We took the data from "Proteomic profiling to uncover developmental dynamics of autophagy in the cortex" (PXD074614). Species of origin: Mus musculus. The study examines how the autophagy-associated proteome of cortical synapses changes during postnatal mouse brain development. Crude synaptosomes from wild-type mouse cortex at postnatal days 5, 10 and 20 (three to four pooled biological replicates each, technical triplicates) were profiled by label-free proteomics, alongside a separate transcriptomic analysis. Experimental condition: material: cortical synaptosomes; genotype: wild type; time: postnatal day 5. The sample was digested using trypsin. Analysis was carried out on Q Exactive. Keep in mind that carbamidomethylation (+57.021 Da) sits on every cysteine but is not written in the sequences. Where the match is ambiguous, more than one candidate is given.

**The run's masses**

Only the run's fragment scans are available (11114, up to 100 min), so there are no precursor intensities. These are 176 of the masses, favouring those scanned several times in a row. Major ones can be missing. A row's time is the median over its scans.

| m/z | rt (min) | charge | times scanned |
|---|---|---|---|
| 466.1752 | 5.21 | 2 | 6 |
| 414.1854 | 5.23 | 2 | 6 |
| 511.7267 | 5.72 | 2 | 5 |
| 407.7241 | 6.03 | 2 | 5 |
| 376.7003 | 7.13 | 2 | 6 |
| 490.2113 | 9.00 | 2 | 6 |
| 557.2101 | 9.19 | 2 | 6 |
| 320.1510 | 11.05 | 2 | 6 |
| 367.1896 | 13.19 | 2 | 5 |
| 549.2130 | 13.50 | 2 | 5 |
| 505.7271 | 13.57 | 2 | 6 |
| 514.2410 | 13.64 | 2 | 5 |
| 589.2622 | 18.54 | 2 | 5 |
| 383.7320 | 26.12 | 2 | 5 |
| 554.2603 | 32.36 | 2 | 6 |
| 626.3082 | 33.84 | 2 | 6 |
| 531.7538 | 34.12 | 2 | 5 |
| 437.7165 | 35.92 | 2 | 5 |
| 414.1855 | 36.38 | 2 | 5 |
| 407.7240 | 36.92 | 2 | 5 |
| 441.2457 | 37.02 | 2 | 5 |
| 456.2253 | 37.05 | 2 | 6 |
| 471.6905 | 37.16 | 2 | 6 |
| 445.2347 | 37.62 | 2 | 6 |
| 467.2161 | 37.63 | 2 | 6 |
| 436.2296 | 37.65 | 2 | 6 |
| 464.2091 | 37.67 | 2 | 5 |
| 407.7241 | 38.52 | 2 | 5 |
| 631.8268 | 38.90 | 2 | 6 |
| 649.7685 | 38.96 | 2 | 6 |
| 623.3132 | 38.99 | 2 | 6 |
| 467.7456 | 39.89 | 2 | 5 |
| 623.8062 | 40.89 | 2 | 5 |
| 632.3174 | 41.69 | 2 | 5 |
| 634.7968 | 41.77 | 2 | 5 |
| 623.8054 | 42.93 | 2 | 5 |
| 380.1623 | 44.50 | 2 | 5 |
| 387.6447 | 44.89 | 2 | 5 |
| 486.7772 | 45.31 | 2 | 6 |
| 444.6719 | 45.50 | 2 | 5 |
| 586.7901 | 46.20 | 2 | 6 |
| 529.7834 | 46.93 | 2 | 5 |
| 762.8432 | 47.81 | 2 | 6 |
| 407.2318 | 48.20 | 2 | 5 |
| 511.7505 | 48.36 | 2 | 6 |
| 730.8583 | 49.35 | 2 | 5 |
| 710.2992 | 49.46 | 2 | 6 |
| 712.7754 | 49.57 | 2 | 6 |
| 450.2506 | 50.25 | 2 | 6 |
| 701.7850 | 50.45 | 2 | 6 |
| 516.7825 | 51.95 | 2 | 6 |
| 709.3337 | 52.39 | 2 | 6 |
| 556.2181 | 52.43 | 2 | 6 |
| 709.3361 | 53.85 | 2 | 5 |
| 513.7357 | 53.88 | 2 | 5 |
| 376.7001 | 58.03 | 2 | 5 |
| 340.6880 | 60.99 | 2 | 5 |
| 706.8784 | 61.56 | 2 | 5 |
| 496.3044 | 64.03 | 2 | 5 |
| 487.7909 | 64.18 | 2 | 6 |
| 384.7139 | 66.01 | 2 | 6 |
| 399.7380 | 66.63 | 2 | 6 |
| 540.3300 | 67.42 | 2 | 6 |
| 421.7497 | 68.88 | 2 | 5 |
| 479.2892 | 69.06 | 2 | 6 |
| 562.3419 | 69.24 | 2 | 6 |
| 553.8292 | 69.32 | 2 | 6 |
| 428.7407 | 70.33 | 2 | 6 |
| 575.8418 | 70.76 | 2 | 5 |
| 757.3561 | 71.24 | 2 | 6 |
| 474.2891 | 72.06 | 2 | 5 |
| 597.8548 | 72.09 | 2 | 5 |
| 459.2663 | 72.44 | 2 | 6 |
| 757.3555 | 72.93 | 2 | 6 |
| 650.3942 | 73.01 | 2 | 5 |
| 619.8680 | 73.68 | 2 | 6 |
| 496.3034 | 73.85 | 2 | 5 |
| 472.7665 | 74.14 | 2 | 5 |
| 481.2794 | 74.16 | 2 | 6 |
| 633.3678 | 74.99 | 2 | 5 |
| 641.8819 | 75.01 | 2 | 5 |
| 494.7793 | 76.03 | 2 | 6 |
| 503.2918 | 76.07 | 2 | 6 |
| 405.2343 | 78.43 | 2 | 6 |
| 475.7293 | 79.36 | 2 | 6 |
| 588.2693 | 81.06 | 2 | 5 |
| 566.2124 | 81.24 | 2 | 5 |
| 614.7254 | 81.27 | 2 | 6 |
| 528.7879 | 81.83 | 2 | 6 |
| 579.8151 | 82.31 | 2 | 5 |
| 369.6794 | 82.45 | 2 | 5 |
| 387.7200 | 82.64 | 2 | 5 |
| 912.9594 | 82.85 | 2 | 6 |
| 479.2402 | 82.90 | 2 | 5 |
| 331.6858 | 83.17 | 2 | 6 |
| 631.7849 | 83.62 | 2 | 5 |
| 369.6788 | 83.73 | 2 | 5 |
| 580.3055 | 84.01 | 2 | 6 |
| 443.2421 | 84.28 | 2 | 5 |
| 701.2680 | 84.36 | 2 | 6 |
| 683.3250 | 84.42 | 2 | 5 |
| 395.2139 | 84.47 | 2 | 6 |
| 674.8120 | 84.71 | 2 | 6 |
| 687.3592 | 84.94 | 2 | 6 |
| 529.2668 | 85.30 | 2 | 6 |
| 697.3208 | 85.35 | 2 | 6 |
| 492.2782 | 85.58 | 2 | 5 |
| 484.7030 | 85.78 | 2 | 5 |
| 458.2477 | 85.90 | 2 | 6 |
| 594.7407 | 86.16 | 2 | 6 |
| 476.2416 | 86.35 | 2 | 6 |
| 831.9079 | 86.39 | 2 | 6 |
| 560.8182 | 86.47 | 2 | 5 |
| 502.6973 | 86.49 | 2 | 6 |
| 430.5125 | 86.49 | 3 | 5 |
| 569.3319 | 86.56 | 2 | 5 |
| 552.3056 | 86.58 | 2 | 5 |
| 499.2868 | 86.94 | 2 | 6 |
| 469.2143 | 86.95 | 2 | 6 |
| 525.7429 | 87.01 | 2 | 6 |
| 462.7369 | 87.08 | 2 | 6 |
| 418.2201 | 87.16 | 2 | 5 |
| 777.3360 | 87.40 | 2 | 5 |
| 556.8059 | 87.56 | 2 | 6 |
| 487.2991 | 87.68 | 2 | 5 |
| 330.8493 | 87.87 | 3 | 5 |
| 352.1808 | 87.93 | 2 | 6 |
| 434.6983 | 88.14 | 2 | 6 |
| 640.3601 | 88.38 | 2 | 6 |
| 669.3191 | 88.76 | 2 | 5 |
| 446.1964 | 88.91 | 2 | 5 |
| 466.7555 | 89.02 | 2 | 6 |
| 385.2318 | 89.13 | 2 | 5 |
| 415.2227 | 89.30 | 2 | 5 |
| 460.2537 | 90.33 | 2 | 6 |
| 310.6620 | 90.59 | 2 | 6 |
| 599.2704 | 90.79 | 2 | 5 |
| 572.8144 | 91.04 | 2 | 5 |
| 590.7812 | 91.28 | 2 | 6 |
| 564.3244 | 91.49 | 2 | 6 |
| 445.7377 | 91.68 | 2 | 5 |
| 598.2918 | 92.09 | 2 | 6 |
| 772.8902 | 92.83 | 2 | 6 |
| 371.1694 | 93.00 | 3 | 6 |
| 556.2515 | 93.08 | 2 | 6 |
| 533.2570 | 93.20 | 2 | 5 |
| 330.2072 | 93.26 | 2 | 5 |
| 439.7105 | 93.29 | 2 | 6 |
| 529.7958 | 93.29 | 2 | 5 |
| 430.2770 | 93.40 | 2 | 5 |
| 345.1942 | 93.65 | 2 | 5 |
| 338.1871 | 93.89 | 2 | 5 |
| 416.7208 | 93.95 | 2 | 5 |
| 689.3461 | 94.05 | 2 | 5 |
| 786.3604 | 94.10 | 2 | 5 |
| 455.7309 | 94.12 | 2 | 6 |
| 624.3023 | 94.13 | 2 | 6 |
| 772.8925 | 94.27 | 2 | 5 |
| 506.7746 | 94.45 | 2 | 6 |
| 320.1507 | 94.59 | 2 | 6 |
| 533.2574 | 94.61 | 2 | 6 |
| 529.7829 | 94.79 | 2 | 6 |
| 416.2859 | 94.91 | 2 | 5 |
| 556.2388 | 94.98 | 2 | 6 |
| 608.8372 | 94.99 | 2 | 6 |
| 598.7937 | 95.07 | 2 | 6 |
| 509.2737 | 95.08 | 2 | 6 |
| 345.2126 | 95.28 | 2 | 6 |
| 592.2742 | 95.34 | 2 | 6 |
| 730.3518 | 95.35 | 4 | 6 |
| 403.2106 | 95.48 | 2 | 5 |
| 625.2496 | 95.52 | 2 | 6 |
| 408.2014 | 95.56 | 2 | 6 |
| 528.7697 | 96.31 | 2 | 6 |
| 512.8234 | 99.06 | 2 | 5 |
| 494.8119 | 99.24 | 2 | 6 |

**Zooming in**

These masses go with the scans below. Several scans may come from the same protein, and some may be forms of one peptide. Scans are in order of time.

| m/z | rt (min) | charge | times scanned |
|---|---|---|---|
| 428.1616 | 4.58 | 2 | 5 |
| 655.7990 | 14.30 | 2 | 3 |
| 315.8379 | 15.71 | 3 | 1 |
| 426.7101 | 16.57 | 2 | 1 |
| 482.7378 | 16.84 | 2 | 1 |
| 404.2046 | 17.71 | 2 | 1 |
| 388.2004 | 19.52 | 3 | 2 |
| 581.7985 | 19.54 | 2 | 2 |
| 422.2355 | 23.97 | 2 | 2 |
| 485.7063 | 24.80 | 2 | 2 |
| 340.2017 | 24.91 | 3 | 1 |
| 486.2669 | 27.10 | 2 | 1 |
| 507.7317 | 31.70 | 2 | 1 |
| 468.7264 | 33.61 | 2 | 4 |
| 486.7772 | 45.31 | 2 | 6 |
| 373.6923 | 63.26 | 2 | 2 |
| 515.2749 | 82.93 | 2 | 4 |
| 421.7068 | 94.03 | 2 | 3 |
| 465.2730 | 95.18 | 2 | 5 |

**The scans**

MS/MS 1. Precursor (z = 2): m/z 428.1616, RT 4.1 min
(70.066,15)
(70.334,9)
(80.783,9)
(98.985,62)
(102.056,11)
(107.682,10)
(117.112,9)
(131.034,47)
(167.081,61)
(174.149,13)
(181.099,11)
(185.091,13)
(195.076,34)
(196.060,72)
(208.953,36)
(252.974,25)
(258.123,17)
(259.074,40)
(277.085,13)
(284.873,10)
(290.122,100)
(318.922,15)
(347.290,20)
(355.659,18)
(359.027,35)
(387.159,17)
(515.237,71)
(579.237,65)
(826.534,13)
Rank 1: unassigned

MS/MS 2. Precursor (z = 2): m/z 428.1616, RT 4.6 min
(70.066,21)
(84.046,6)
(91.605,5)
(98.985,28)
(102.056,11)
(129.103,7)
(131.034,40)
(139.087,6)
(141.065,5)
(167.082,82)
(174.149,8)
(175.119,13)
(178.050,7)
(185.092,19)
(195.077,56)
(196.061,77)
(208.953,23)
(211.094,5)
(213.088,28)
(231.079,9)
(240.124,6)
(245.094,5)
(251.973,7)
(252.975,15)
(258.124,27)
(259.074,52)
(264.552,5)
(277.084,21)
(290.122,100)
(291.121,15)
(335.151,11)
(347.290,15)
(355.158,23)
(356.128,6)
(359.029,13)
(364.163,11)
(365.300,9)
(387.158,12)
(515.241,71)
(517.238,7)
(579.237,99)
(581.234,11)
Rank 1: unknown

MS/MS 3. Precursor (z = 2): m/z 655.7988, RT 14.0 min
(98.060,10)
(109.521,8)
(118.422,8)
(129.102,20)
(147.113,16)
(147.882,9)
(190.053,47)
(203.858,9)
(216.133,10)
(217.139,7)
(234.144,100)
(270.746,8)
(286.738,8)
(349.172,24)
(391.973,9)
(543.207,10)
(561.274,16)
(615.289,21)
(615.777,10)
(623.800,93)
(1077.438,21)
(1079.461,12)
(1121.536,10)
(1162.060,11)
Rank 1: [Acetyl]-M[Oxidation]ENNKTSVDSK 0.90
From: Caspase-3 (Casp3, P70677)
Fragment annotation: y1-H2O at 129.102 | y1 at 147.113 | b1 at 190.053 | y2-H2O at 216.133 | y2 at 234.144 | y3 at 349.172 | y10²⁺ at 561.274 | precursor-CH4SO²⁺ at 623.800 | y10 at 1121.536

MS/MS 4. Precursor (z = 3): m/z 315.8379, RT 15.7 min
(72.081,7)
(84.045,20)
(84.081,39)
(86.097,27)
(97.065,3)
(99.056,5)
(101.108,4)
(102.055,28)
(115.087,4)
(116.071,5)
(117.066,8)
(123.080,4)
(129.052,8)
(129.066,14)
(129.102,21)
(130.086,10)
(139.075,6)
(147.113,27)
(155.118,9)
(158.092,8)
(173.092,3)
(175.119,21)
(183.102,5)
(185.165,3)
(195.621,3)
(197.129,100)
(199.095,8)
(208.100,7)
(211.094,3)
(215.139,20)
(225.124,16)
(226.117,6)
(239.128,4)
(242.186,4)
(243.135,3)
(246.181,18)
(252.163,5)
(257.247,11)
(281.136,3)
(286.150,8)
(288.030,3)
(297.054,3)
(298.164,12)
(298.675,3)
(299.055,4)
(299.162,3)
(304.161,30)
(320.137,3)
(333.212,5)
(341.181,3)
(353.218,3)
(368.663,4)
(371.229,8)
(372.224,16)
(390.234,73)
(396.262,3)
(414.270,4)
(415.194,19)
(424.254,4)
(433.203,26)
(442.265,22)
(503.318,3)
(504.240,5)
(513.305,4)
Rank 1: KLEAAEER 0.99
From: Stathmin (Stmn1, P54227) (or a close relative)
Fragment annotation: Imm-E-H2O at 84.045 | Imm-K-NH3 at 84.081 | Imm-L/I at 86.097 | a1 at 101.108 | Imm-E at 102.055 | y1-NH3 at 158.092 | y1 at 175.119 | y3-H2O²⁺ at 208.100 | b2 at 242.186 | y2-H2O at 286.150 | y2 at 304.161 | b3-H2O at 353.218 | b3 at 371.229 | a4 at 414.270 | y3-H2O at 415.194 | b4-H2O at 424.254 | y3 at 433.203 | b4 at 442.265 | y4 at 504.240 | b5 at 513.305

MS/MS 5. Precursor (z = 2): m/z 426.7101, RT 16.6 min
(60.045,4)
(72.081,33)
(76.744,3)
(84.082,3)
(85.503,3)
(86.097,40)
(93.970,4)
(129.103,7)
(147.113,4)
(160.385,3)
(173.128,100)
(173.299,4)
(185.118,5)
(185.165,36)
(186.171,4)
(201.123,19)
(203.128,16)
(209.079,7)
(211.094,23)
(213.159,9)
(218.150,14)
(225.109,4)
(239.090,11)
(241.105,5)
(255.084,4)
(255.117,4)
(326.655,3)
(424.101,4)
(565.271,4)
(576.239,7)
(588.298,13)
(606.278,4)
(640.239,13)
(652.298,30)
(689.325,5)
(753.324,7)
Rank 1: SLSAM[Oxidation]EAK 0.95
From: Alanine--tRNA ligase, cytoplasmic (Aars1, Q8BGQ7)
Fragment annotation: a1 at 60.045 | Imm-K-NH3 at 84.082 | Imm-L/I at 86.097 | y1-H2O at 129.103 | y1 at 147.113 | a2 at 173.128 | b2 at 201.123 | y2 at 218.150 | y6²⁺ at 326.655 | y5 at 565.271 | y6-CH4SO at 588.298 | y6 at 652.298

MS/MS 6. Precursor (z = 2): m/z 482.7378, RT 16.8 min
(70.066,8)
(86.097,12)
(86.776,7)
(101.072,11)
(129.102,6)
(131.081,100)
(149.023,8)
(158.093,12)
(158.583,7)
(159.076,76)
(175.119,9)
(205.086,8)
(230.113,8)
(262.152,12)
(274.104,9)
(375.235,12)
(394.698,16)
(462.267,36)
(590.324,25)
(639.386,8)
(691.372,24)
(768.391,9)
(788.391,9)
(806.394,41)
Rank 1: SADTQSISR 0.99
From: Glycerol-3-phosphate dehydrogenase, mitochondrial (Gpd2, Q64521)
Fragment annotation: Imm-L/I at 86.097 | Imm-Q at 101.072 | a2 at 131.081 | y1-NH3 at 158.093 | b2 at 159.076 | y1 at 175.119 | int. TQ at 230.113 | y2 at 262.152 | b3 at 274.104 | y3 at 375.235 | y7-H2O²⁺ at 394.698 | y4 at 462.267 | y5 at 590.324 | y6 at 691.372 | y7-H2O at 788.391 | y7 at 806.394

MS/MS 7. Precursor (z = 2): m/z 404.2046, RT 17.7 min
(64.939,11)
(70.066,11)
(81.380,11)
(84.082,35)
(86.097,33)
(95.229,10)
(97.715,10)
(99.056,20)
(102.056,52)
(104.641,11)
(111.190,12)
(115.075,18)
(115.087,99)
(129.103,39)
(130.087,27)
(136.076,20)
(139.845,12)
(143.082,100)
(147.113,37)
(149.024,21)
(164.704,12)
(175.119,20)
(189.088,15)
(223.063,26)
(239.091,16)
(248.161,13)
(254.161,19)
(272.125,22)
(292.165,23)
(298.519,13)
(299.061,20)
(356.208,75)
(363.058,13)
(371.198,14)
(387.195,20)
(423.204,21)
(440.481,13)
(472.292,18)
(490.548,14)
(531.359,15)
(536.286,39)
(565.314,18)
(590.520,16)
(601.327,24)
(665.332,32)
Rank 1: AAELM[Oxidation]TR 0.98
From: Afadin (Afdn, Q9QZQ1)
Fragment annotation: Imm-L/I at 86.097 | Imm-E at 102.056 | a2 at 115.087 | b2 at 143.082 | y1 at 175.119 | b3 at 272.125 | y3 at 423.204 | y4-CH4SO at 472.292 | y4 at 536.286 | y5 at 665.332

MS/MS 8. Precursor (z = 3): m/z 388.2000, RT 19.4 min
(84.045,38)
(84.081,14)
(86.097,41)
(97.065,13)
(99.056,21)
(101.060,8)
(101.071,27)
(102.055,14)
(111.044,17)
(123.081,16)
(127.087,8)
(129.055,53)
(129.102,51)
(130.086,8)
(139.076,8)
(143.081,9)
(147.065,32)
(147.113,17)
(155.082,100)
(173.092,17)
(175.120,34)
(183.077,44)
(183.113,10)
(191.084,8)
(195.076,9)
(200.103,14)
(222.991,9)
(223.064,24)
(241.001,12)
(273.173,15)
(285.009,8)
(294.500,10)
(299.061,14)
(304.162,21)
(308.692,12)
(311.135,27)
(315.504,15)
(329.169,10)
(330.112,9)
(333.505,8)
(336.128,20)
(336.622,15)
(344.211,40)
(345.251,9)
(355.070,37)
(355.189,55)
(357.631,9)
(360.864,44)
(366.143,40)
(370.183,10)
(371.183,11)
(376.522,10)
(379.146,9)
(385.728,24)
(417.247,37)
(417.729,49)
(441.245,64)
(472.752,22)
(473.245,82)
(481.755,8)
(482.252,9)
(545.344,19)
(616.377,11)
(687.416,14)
Rank 1: EAQM[Oxidation]AAKLER 0.99
From: Stathmin (Stmn1, P54227)
Fragment annotation: Imm-E-H2O at 84.045 | Imm-K-NH3 at 84.081 | Imm-L/I at 86.097 | Imm-Q at 101.071 | a1 at 102.055 | a2 at 173.092 | y1 at 175.120 | b2-H2O at 183.077 | y4²⁺ at 273.173 | y2 at 304.162 | y5²⁺ at 308.692 | b3-H2O at 311.135 | y6²⁺ at 344.211 | y7-CH4SO²⁺ at 385.728 | y3 at 417.247 | y7²⁺ at 417.729 | y8-H2O²⁺ at 472.752 | y8-NH3²⁺ at 473.245 | y8²⁺ at 481.755 | y8²⁺ iso1 at 482.252 | y4 at 545.344 | y5 at 616.377 | y6 at 687.416

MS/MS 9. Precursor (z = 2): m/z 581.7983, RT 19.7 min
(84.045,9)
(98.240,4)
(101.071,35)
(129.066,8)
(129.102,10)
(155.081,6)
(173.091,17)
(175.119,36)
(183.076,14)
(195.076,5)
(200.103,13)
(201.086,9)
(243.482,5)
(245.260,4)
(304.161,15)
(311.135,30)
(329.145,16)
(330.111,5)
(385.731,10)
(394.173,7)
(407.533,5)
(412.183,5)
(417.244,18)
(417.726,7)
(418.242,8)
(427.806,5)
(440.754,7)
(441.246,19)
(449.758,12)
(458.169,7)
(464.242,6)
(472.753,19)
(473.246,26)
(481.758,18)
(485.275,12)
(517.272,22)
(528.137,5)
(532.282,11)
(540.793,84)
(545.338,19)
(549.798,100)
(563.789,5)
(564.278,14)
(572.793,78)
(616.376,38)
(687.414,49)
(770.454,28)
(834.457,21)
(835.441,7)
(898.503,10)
The same neutral mass as scan 8, in a different charge state and at about the same time. The peaks in common include that scan's y1, y2, y3, y4, y5, y6, y7²⁺ and y8²⁺.
Rank 1: EAQM[Oxidation]AAKLER 0.99
From: Stathmin (Stmn1, P54227)
Fragment annotation: Imm-E-H2O at 84.045 | Imm-Q at 101.071 | a2 at 173.091 | y1 at 175.119 | b2-H2O at 183.076 | int. AQ at 200.103 | b2 at 201.086 | y2 at 304.161 | b3-H2O at 311.135 | b3 at 329.145 | y7-CH4SO²⁺ at 385.731 | b4-CH4SO at 412.183 | y3 at 417.244 | y7²⁺ at 417.726 | y8-CH4SO²⁺ at 449.758 | b4-H2O at 458.169 | y8-H2O²⁺ at 472.753 | y8-NH3²⁺ at 473.246 | y8²⁺ at 481.758 | y9-CH4SO²⁺ at 485.275 | y9²⁺ at 517.272 | y4 at 545.338 | precursor-CH4SO²⁺ at 549.798 | precursor-H2O²⁺ at 572.793 | y5 at 616.376 | y6 at 687.414 | y7-CH4SO at 770.454 | y7 at 834.457 | y8-CH4SO at 898.503

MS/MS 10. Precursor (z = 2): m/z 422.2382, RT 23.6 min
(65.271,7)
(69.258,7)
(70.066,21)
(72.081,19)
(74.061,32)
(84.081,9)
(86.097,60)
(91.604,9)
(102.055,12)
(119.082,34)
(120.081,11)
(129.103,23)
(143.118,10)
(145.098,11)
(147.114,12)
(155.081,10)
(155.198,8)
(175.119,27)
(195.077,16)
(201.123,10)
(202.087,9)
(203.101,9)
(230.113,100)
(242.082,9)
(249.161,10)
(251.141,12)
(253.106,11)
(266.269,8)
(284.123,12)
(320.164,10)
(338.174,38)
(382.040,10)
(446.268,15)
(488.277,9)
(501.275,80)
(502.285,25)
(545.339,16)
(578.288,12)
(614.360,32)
Rank 1: TQIPTQR 0.25
From: Proteasome subunit alpha type-1 (Psma1, Q9R1P4), if the peptide is right
Fragment annotation: Imm-P at 70.066 | a1 at 74.061 | Imm-L/I at 86.097 | y1 at 175.119 | b2 at 230.113 | y4²⁺ at 251.141 | y4 at 501.275 | y5 at 614.360

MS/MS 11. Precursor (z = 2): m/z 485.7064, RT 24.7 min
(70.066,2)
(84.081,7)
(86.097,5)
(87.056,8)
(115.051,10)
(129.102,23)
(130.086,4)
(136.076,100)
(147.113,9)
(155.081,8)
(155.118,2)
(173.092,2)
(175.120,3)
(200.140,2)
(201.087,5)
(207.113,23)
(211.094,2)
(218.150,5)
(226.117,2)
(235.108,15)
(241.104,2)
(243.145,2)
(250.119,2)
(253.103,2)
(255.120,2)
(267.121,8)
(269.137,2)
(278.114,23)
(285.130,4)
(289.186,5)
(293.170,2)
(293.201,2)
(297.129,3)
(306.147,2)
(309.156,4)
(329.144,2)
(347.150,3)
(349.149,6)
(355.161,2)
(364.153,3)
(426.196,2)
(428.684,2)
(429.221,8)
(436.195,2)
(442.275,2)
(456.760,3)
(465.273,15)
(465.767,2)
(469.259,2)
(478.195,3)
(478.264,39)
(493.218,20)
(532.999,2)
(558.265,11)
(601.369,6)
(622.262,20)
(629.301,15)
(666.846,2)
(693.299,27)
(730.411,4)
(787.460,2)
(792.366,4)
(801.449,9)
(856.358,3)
Rank 1: [Carbamyl]-AYAEGM[Oxidation]NR 0.85
From: Citrate synthase, mitochondrial (Cs, Q9CZU6)
Fragment annotation: a1 at 87.056 | b1 at 115.051 | Imm-Y at 136.076 | int. AE-CO at 173.092 | y1 at 175.120 | int. AE at 201.087 | int. YA-CO at 207.113 | int. YA at 235.108 | a2 at 250.119 | b2 at 278.114 | y6²⁺ at 347.150 | b3 at 349.149 | int. YAE at 364.153 | y7²⁺ at 428.684 | y4-CH4SO at 429.221 | y3 at 436.195 | b4 at 478.195 | y4 at 493.218 | y5-CH4SO at 558.265 | y5 at 622.262 | y6-CH4SO at 629.301 | y6 at 693.299 | y7-CH4SO at 792.366 | y7 at 856.358

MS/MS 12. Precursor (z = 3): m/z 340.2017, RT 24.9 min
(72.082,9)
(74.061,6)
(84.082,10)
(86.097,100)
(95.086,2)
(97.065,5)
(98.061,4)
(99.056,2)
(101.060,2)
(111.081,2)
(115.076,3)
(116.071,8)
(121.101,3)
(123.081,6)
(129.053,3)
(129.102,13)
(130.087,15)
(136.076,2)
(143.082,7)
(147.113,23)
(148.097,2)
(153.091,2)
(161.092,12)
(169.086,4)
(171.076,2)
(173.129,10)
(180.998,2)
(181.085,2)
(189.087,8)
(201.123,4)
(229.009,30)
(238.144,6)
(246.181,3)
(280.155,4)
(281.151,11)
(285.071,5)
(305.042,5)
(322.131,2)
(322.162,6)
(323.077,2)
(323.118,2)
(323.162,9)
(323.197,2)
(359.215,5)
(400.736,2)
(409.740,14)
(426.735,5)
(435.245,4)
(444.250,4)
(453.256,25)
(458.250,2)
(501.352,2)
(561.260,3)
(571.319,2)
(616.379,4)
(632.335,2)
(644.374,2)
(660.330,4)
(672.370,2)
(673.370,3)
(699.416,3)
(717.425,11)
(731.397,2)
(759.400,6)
Rank 1: LSTTDRVVK 0.99
From: Protein phosphatase 3 catalytic subunit alpha (Ppp3ca, P63328)
Fragment annotation: Imm-V at 72.082 | y1²⁺ at 74.061 | Imm-K-NH3 at 84.082 | Imm-L/I at 86.097 | y1-H2O at 129.102 | y1-NH3 at 130.087 | y1 at 147.113 | int. ST-CO at 161.092 | int. ST-H2O at 171.076 | y3²⁺ at 173.129 | int. ST at 189.087 | b2 at 201.123 | y2 at 246.181 | y6²⁺ at 359.215 | y7-H2O²⁺ at 400.736 | y7²⁺ at 409.740 | y8-H2O²⁺ at 444.250 | y8²⁺ at 453.256 | y4 at 501.352 | y5 at 616.379 | y6-H2O at 699.416 | y6 at 717.425

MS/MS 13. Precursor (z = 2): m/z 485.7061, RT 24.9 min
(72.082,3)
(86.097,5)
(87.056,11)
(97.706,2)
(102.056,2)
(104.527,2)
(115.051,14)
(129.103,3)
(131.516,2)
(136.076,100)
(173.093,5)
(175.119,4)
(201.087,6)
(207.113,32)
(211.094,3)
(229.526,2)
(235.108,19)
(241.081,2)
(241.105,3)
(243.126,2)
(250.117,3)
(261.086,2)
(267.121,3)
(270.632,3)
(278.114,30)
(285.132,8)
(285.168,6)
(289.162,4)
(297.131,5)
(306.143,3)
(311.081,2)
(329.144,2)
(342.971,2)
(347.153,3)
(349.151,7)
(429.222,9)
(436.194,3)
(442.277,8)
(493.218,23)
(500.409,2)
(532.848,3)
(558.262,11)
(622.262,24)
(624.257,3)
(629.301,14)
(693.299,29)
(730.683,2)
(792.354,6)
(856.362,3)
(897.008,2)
The same precursor as scan 11 and at about the same time. Recurring here: that scan's b3, y1, y3, y4, y5, y6, y6²⁺ and y7.
Rank 1: [Carbamyl]-AYAEGM[Oxidation]NR 0.85
From: Citrate synthase, mitochondrial (Cs, Q9CZU6)
Fragment annotation: a1 at 87.056 | Imm-E at 102.056 | b1 at 115.051 | Imm-Y at 136.076 | int. AE-CO at 173.093 | y1 at 175.119 | int. AE at 201.087 | int. YA-CO at 207.113 | int. YA at 235.108 | a2 at 250.117 | b2 at 278.114 | y2 at 289.162 | y6²⁺ at 347.153 | b3 at 349.151 | y4-CH4SO at 429.222 | y3 at 436.194 | y4 at 493.218 | y5-CH4SO at 558.262 | y5 at 622.262 | y6-CH4SO at 629.301 | y6 at 693.299 | y7 at 856.362

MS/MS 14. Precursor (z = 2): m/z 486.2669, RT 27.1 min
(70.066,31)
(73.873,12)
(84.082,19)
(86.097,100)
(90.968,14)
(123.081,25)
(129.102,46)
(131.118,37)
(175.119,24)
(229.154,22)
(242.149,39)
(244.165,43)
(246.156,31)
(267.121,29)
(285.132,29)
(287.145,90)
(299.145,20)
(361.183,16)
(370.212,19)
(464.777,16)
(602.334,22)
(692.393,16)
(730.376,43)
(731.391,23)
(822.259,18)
Rank 1: LQQIQDAR 0.98
From: Protein rogdi homolog (Rogdi, Q3TDK6)
Fragment annotation: Imm-L/I at 86.097 | y1 at 175.119 | b2 at 242.149 | y2 at 246.156 | y3 at 361.183 | b3 at 370.212 | y5 at 602.334 | y6 at 730.376

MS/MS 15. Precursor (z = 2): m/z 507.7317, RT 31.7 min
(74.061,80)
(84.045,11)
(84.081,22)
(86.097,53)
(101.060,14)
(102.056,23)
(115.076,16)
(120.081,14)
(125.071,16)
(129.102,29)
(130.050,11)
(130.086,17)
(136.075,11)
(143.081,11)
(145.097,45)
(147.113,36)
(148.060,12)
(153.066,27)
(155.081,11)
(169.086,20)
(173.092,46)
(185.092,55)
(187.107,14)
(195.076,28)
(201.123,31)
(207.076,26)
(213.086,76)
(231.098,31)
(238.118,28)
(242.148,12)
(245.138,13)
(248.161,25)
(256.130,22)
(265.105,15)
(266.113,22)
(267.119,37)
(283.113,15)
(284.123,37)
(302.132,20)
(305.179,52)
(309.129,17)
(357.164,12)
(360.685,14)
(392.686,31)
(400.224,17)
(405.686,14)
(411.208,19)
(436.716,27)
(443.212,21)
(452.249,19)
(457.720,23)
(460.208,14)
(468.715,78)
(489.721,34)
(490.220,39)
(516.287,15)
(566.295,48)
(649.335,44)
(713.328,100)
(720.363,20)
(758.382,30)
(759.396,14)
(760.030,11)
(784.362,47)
Rank 1: [Acetyl]-STAM[Oxidation]NFGTK 0.99
From: Cytochrome c oxidase assembly protein COX19 (Cox19, Q8K0C8)
Fragment annotation: Imm-T at 74.061 | Imm-K-NH3 at 84.081 | a1 at 102.056 | Imm-F at 120.081 | y1-H2O at 129.102 | b1 at 130.050 | y1-NH3 at 130.086 | y1 at 147.113 | b2-H2O at 213.086 | b2 at 231.098 | y2 at 248.161 | b3-H2O at 284.123 | b3 at 302.132 | y3 at 305.179 | y6²⁺ at 357.164 | y7-CH4SO²⁺ at 360.685 | y7²⁺ at 392.686 | y8²⁺ at 443.212 | y4 at 452.249 | y5 at 566.295 | y6-CH4SO at 649.335 | y6 at 713.328 | y7-CH4SO at 720.363 | y7 at 784.362

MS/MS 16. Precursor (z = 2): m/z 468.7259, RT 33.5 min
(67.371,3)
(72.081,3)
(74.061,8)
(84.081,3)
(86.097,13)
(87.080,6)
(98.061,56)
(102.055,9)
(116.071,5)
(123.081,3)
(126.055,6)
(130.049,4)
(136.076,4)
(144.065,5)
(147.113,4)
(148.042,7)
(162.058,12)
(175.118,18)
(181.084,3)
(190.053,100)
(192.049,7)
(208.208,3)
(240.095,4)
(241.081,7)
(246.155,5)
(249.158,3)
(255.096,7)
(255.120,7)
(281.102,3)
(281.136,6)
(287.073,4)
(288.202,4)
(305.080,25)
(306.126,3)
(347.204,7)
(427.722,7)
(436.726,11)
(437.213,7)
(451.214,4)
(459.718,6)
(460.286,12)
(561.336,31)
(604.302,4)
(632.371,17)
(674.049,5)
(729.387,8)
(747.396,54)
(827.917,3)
Rank 1: [Acetyl]-M[Oxidation]DATLTAR 0.99
From: Alanine--tRNA ligase, cytoplasmic (Aars1, Q8BGQ7)
Fragment annotation: Imm-T at 74.061 | Imm-L/I at 86.097 | a1 at 162.058 | y1 at 175.118 | b1 at 190.053 | b2-CH4SO at 241.081 | y2 at 246.155 | b2 at 305.080 | y3 at 347.204 | precursor-CH4SO²⁺ at 436.726 | precursor-H2O²⁺ at 459.718 | y4 at 460.286 | y5 at 561.336 | y6 at 632.371 | y7-H2O at 729.387 | y7 at 747.396

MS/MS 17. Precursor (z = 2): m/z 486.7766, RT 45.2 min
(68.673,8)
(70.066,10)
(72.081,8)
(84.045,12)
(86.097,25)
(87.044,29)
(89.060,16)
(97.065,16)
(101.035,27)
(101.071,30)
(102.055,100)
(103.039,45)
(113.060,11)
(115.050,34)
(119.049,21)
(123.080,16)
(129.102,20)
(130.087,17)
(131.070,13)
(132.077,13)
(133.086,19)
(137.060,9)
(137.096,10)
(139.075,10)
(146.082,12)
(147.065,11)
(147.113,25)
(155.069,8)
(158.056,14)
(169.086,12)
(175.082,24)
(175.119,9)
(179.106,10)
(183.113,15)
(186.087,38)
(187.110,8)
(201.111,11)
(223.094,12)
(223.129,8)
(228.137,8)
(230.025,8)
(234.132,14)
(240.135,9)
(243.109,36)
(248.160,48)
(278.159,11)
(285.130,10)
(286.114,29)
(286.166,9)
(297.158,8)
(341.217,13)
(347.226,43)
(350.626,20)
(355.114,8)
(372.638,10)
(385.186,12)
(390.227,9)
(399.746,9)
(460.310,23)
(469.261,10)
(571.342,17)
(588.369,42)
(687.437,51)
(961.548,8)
Rank 1: [Carbamyl]-GGQVQIVTK 0.85
From: Microtubule-associated protein 2 (Map2, P20357)
Fragment annotation: Imm-V at 72.081 | Imm-Q-NH3 at 84.045 | Imm-L/I at 86.097 | b1 at 101.035 | Imm-Q at 101.071 | y1-H2O at 129.102 | y1-NH3 at 130.087 | y1 at 147.113 | b2 at 158.056 | y2 at 248.160 | b3 at 286.114 | int. VQI at 341.217 | y3 at 347.226 | b4 at 385.186 | y7-NH3²⁺ at 399.746 | y4 at 460.310 | y5-NH3 at 571.342 | y5 at 588.369 | y6 at 687.437

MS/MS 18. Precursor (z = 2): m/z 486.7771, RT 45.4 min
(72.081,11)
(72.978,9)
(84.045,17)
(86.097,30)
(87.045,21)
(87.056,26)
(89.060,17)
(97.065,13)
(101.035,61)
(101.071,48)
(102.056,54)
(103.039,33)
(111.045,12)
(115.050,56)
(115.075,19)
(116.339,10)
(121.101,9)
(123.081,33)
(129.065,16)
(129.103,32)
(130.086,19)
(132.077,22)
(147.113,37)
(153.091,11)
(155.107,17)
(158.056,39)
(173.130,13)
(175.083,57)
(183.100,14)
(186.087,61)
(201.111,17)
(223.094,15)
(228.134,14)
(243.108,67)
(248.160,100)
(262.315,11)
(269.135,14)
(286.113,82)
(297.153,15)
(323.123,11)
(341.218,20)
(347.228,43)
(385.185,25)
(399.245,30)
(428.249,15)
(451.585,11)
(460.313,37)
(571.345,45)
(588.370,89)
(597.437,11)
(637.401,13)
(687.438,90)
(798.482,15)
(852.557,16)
The same precursor as scan 17 and at about the same time. Recurring here: that scan's b3, b4, y1, y2, y3, y4, y5 and y6.
Rank 1: [Carbamyl]-GGQVQIVTK 0.90
From: Microtubule-associated protein 2 (Map2, P20357)
Fragment annotation: Imm-V at 72.081 | Imm-Q-NH3 at 84.045 | Imm-L/I at 86.097 | b1 at 101.035 | Imm-Q at 101.071 | y1-H2O at 129.103 | y1-NH3 at 130.086 | y1 at 147.113 | b2 at 158.056 | int. GQ at 186.087 | int. QV at 228.134 | y2 at 248.160 | b3 at 286.113 | int. VQI at 341.218 | y3 at 347.228 | b4 at 385.185 | y7-H2O²⁺ at 399.245 | y8-NH3²⁺ at 428.249 | y4 at 460.313 | y5-NH3 at 571.345 | y5 at 588.370 | y6 at 687.438

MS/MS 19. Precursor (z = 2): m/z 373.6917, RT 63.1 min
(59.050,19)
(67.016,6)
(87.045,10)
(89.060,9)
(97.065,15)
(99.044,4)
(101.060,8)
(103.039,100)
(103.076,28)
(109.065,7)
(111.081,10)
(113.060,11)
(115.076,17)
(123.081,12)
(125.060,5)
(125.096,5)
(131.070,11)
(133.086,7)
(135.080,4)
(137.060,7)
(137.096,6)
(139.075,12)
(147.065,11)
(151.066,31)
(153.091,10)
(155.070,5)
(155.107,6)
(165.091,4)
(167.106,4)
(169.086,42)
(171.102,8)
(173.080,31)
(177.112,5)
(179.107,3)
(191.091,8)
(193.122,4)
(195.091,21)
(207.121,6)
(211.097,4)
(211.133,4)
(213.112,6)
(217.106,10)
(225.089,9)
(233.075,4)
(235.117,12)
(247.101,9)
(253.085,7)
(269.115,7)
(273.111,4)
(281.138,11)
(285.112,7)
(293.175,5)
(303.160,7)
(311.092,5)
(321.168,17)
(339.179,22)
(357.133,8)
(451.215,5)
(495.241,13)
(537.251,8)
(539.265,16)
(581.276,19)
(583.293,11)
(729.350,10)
Rank 1: none found

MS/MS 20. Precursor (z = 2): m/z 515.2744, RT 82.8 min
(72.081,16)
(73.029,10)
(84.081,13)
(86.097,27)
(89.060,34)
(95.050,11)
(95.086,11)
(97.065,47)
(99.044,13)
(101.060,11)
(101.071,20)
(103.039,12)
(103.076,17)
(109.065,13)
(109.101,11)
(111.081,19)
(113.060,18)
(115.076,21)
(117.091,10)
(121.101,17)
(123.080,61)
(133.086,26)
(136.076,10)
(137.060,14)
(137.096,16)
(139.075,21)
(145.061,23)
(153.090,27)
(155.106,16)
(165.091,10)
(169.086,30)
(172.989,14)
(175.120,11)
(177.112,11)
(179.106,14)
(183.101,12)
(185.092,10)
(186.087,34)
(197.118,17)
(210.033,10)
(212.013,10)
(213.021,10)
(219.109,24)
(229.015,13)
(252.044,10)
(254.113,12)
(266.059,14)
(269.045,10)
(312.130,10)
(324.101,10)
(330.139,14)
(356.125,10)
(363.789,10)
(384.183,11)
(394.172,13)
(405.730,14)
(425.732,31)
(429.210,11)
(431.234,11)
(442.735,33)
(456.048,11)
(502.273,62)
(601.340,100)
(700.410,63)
Rank 1: GSGQVVAQQR 0.99
From: Dihydropyrimidinase-related protein 2 (Dpysl2, A0AAQ4VMY7)
Fragment annotation: Imm-V at 72.081 | Imm-Q at 101.071 | b2 at 145.061 | y1 at 175.120 | b4-H2O at 312.130 | b4 at 330.139 | b5 at 429.210 | y3 at 431.234 | y4 at 502.273 | y5 at 601.340 | y6 at 700.410

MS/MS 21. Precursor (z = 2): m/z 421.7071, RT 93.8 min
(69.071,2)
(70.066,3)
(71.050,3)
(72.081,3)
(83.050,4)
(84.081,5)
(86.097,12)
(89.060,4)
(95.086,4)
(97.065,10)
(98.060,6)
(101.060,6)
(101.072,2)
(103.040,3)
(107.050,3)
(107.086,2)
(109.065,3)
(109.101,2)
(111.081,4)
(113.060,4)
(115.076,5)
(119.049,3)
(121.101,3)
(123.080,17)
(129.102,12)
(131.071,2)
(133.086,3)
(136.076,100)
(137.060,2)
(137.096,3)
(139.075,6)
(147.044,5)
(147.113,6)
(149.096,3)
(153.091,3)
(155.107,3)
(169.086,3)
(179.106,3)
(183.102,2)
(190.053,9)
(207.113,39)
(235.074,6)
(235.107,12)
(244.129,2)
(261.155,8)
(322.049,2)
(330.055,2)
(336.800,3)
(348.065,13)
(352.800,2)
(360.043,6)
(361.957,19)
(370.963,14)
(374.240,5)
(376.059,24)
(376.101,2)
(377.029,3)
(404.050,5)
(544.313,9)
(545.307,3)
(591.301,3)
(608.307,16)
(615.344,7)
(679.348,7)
Rank 1: YASM[Oxidation]INK 0.99
From: NADH dehydrogenase [ubiquinone] 1 alpha subcomplex subunit 3 (Ndufa3, Q9CQ91)
Fragment annotation: Imm-K-NH3 at 84.081 | Imm-L/I at 86.097 | y1-H2O at 129.102 | Imm-Y at 136.076 | y1 at 147.113 | a2 at 207.113 | int. SM[Oxidation] at 235.074 | b2 at 235.107 | y2-NH3 at 244.129 | y2 at 261.155 | y3 at 374.240 | y5-CH4SO at 544.313 | y5 at 608.307 | y6-CH4SO at 615.344 | y6 at 679.348

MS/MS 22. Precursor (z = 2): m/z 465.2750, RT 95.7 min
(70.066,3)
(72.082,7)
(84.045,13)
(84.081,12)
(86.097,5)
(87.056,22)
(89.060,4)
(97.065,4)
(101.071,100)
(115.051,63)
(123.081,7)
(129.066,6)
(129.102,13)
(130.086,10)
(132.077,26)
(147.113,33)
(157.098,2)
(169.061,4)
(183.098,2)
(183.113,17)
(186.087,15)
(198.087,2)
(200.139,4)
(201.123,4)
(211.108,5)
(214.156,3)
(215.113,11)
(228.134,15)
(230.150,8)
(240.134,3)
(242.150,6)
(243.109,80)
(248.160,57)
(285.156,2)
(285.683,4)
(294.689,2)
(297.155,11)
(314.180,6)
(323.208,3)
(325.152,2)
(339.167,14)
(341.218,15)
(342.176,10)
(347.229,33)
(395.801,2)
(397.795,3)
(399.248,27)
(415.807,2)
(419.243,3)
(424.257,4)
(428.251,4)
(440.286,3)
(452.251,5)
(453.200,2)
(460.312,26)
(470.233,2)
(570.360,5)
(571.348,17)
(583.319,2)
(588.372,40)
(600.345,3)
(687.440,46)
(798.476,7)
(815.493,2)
Relative to scan 17, the neutral mass is about 43.00 Da lighter. Shared peaks include scan 17's y1, y2, y3, y4, y5 and y6. Moved by the same mass: scan 17's b2 to 115.051, b3 to 243.109, b4 to 342.176.
Rank 1: GGQVQIVTK 0.99
From: Microtubule-associated protein 2 (Map2, P20357)
Fragment annotation: Imm-V at 72.082 | Imm-Q-NH3 at 84.045 | Imm-K-NH3 at 84.081 | Imm-L/I at 86.097 | a2 at 87.056 | Imm-Q at 101.071 | b2 at 115.051 | y1-H2O at 129.102 | y1-NH3 at 130.086 | y1 at 147.113 | int. VT-H2O at 183.113 | int. GQ at 186.087 | int. QV-CO at 200.139 | int. VT at 201.123 | int. QI-CO at 214.156 | a3 at 215.113 | int. QV at 228.134 | y2-H2O at 230.150 | int. QI at 242.150 | b3 at 243.109 | y2 at 248.160 | int. GQV at 285.156 | y5-H2O²⁺ at 285.683 | y5²⁺ at 294.689 | a4 at 314.180 | b4-NH3 at 325.152 | int. VQI at 341.218 | b4 at 342.176 | y3 at 347.229 | y7-H2O²⁺ at 399.248 | y8-NH3²⁺ at 428.251 | int. VQIV at 440.286 | y4 at 460.312 | b5 at 470.233 | y5-H2O at 570.360 | y5-NH3 at 571.348 | b6 at 583.319 | y5 at 588.372 | y6 at 687.440 | y7-NH3 at 798.476 | y7 at 815.493

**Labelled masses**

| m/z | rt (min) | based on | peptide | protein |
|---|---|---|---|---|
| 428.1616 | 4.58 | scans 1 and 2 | not assigned | - |
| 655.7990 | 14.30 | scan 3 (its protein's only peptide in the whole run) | [Acetyl]-M[Oxidation]ENNKTSVDSK | Casp3 (rests on one peptide) |
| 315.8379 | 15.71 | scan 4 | KLEAAEER | Stmn1 (or a close relative) |
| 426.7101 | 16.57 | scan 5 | SLSAM[Oxidation]EAK | Aars1 |
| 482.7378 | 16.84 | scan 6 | SADTQSISR | Gpd2 |
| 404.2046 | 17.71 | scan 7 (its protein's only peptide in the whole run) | AAELM[Oxidation]TR | Afdn (rests on one peptide) |
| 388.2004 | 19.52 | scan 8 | EAQM[Oxidation]AAKLER | Stmn1 |
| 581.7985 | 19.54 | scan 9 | EAQM[Oxidation]AAKLER | Stmn1 |
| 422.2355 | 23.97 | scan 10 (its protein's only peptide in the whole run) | TQIPTQR (only a guess) | Psma1, if the peptide is right (rests on one peptide) |
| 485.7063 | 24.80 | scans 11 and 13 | [Carbamyl]-AYAEGM[Oxidation]NR | Cs |
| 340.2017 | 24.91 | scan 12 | LSTTDRVVK | Ppp3ca |
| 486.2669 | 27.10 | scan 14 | LQQIQDAR | Rogdi |
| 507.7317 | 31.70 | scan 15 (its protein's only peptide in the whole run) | [Acetyl]-STAM[Oxidation]NFGTK | Cox19 (rests on one peptide) |
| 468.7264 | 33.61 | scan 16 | [Acetyl]-M[Oxidation]DATLTAR | Aars1 |
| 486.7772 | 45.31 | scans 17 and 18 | [Carbamyl]-GGQVQIVTK | Map2 |
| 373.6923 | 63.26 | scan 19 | likely an ethoxylated polymer, one of a series 44.026 Da apart in neutral mass | - |
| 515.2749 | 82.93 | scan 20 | GSGQVVAQQR | Dpysl2 |
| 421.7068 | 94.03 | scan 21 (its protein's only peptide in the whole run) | YASM[Oxidation]INK | Ndufa3 (rests on one peptide) |
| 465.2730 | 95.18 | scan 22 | GGQVQIVTK | Map2 |

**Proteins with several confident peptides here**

- Scans 4, 8 and 9: 2 peptides of Stathmin (Stmn1, P54227). These scans cover residues 53-60 and 113-122 of its 149 residues. 1 of the peptides could also come from a close relative.
- Scans 5 and 16: 2 peptides of Alanine--tRNA ligase, cytoplasmic (Aars1, Q8BGQ7). These scans cover residues 1-8 and 773-780 of its 968 residues.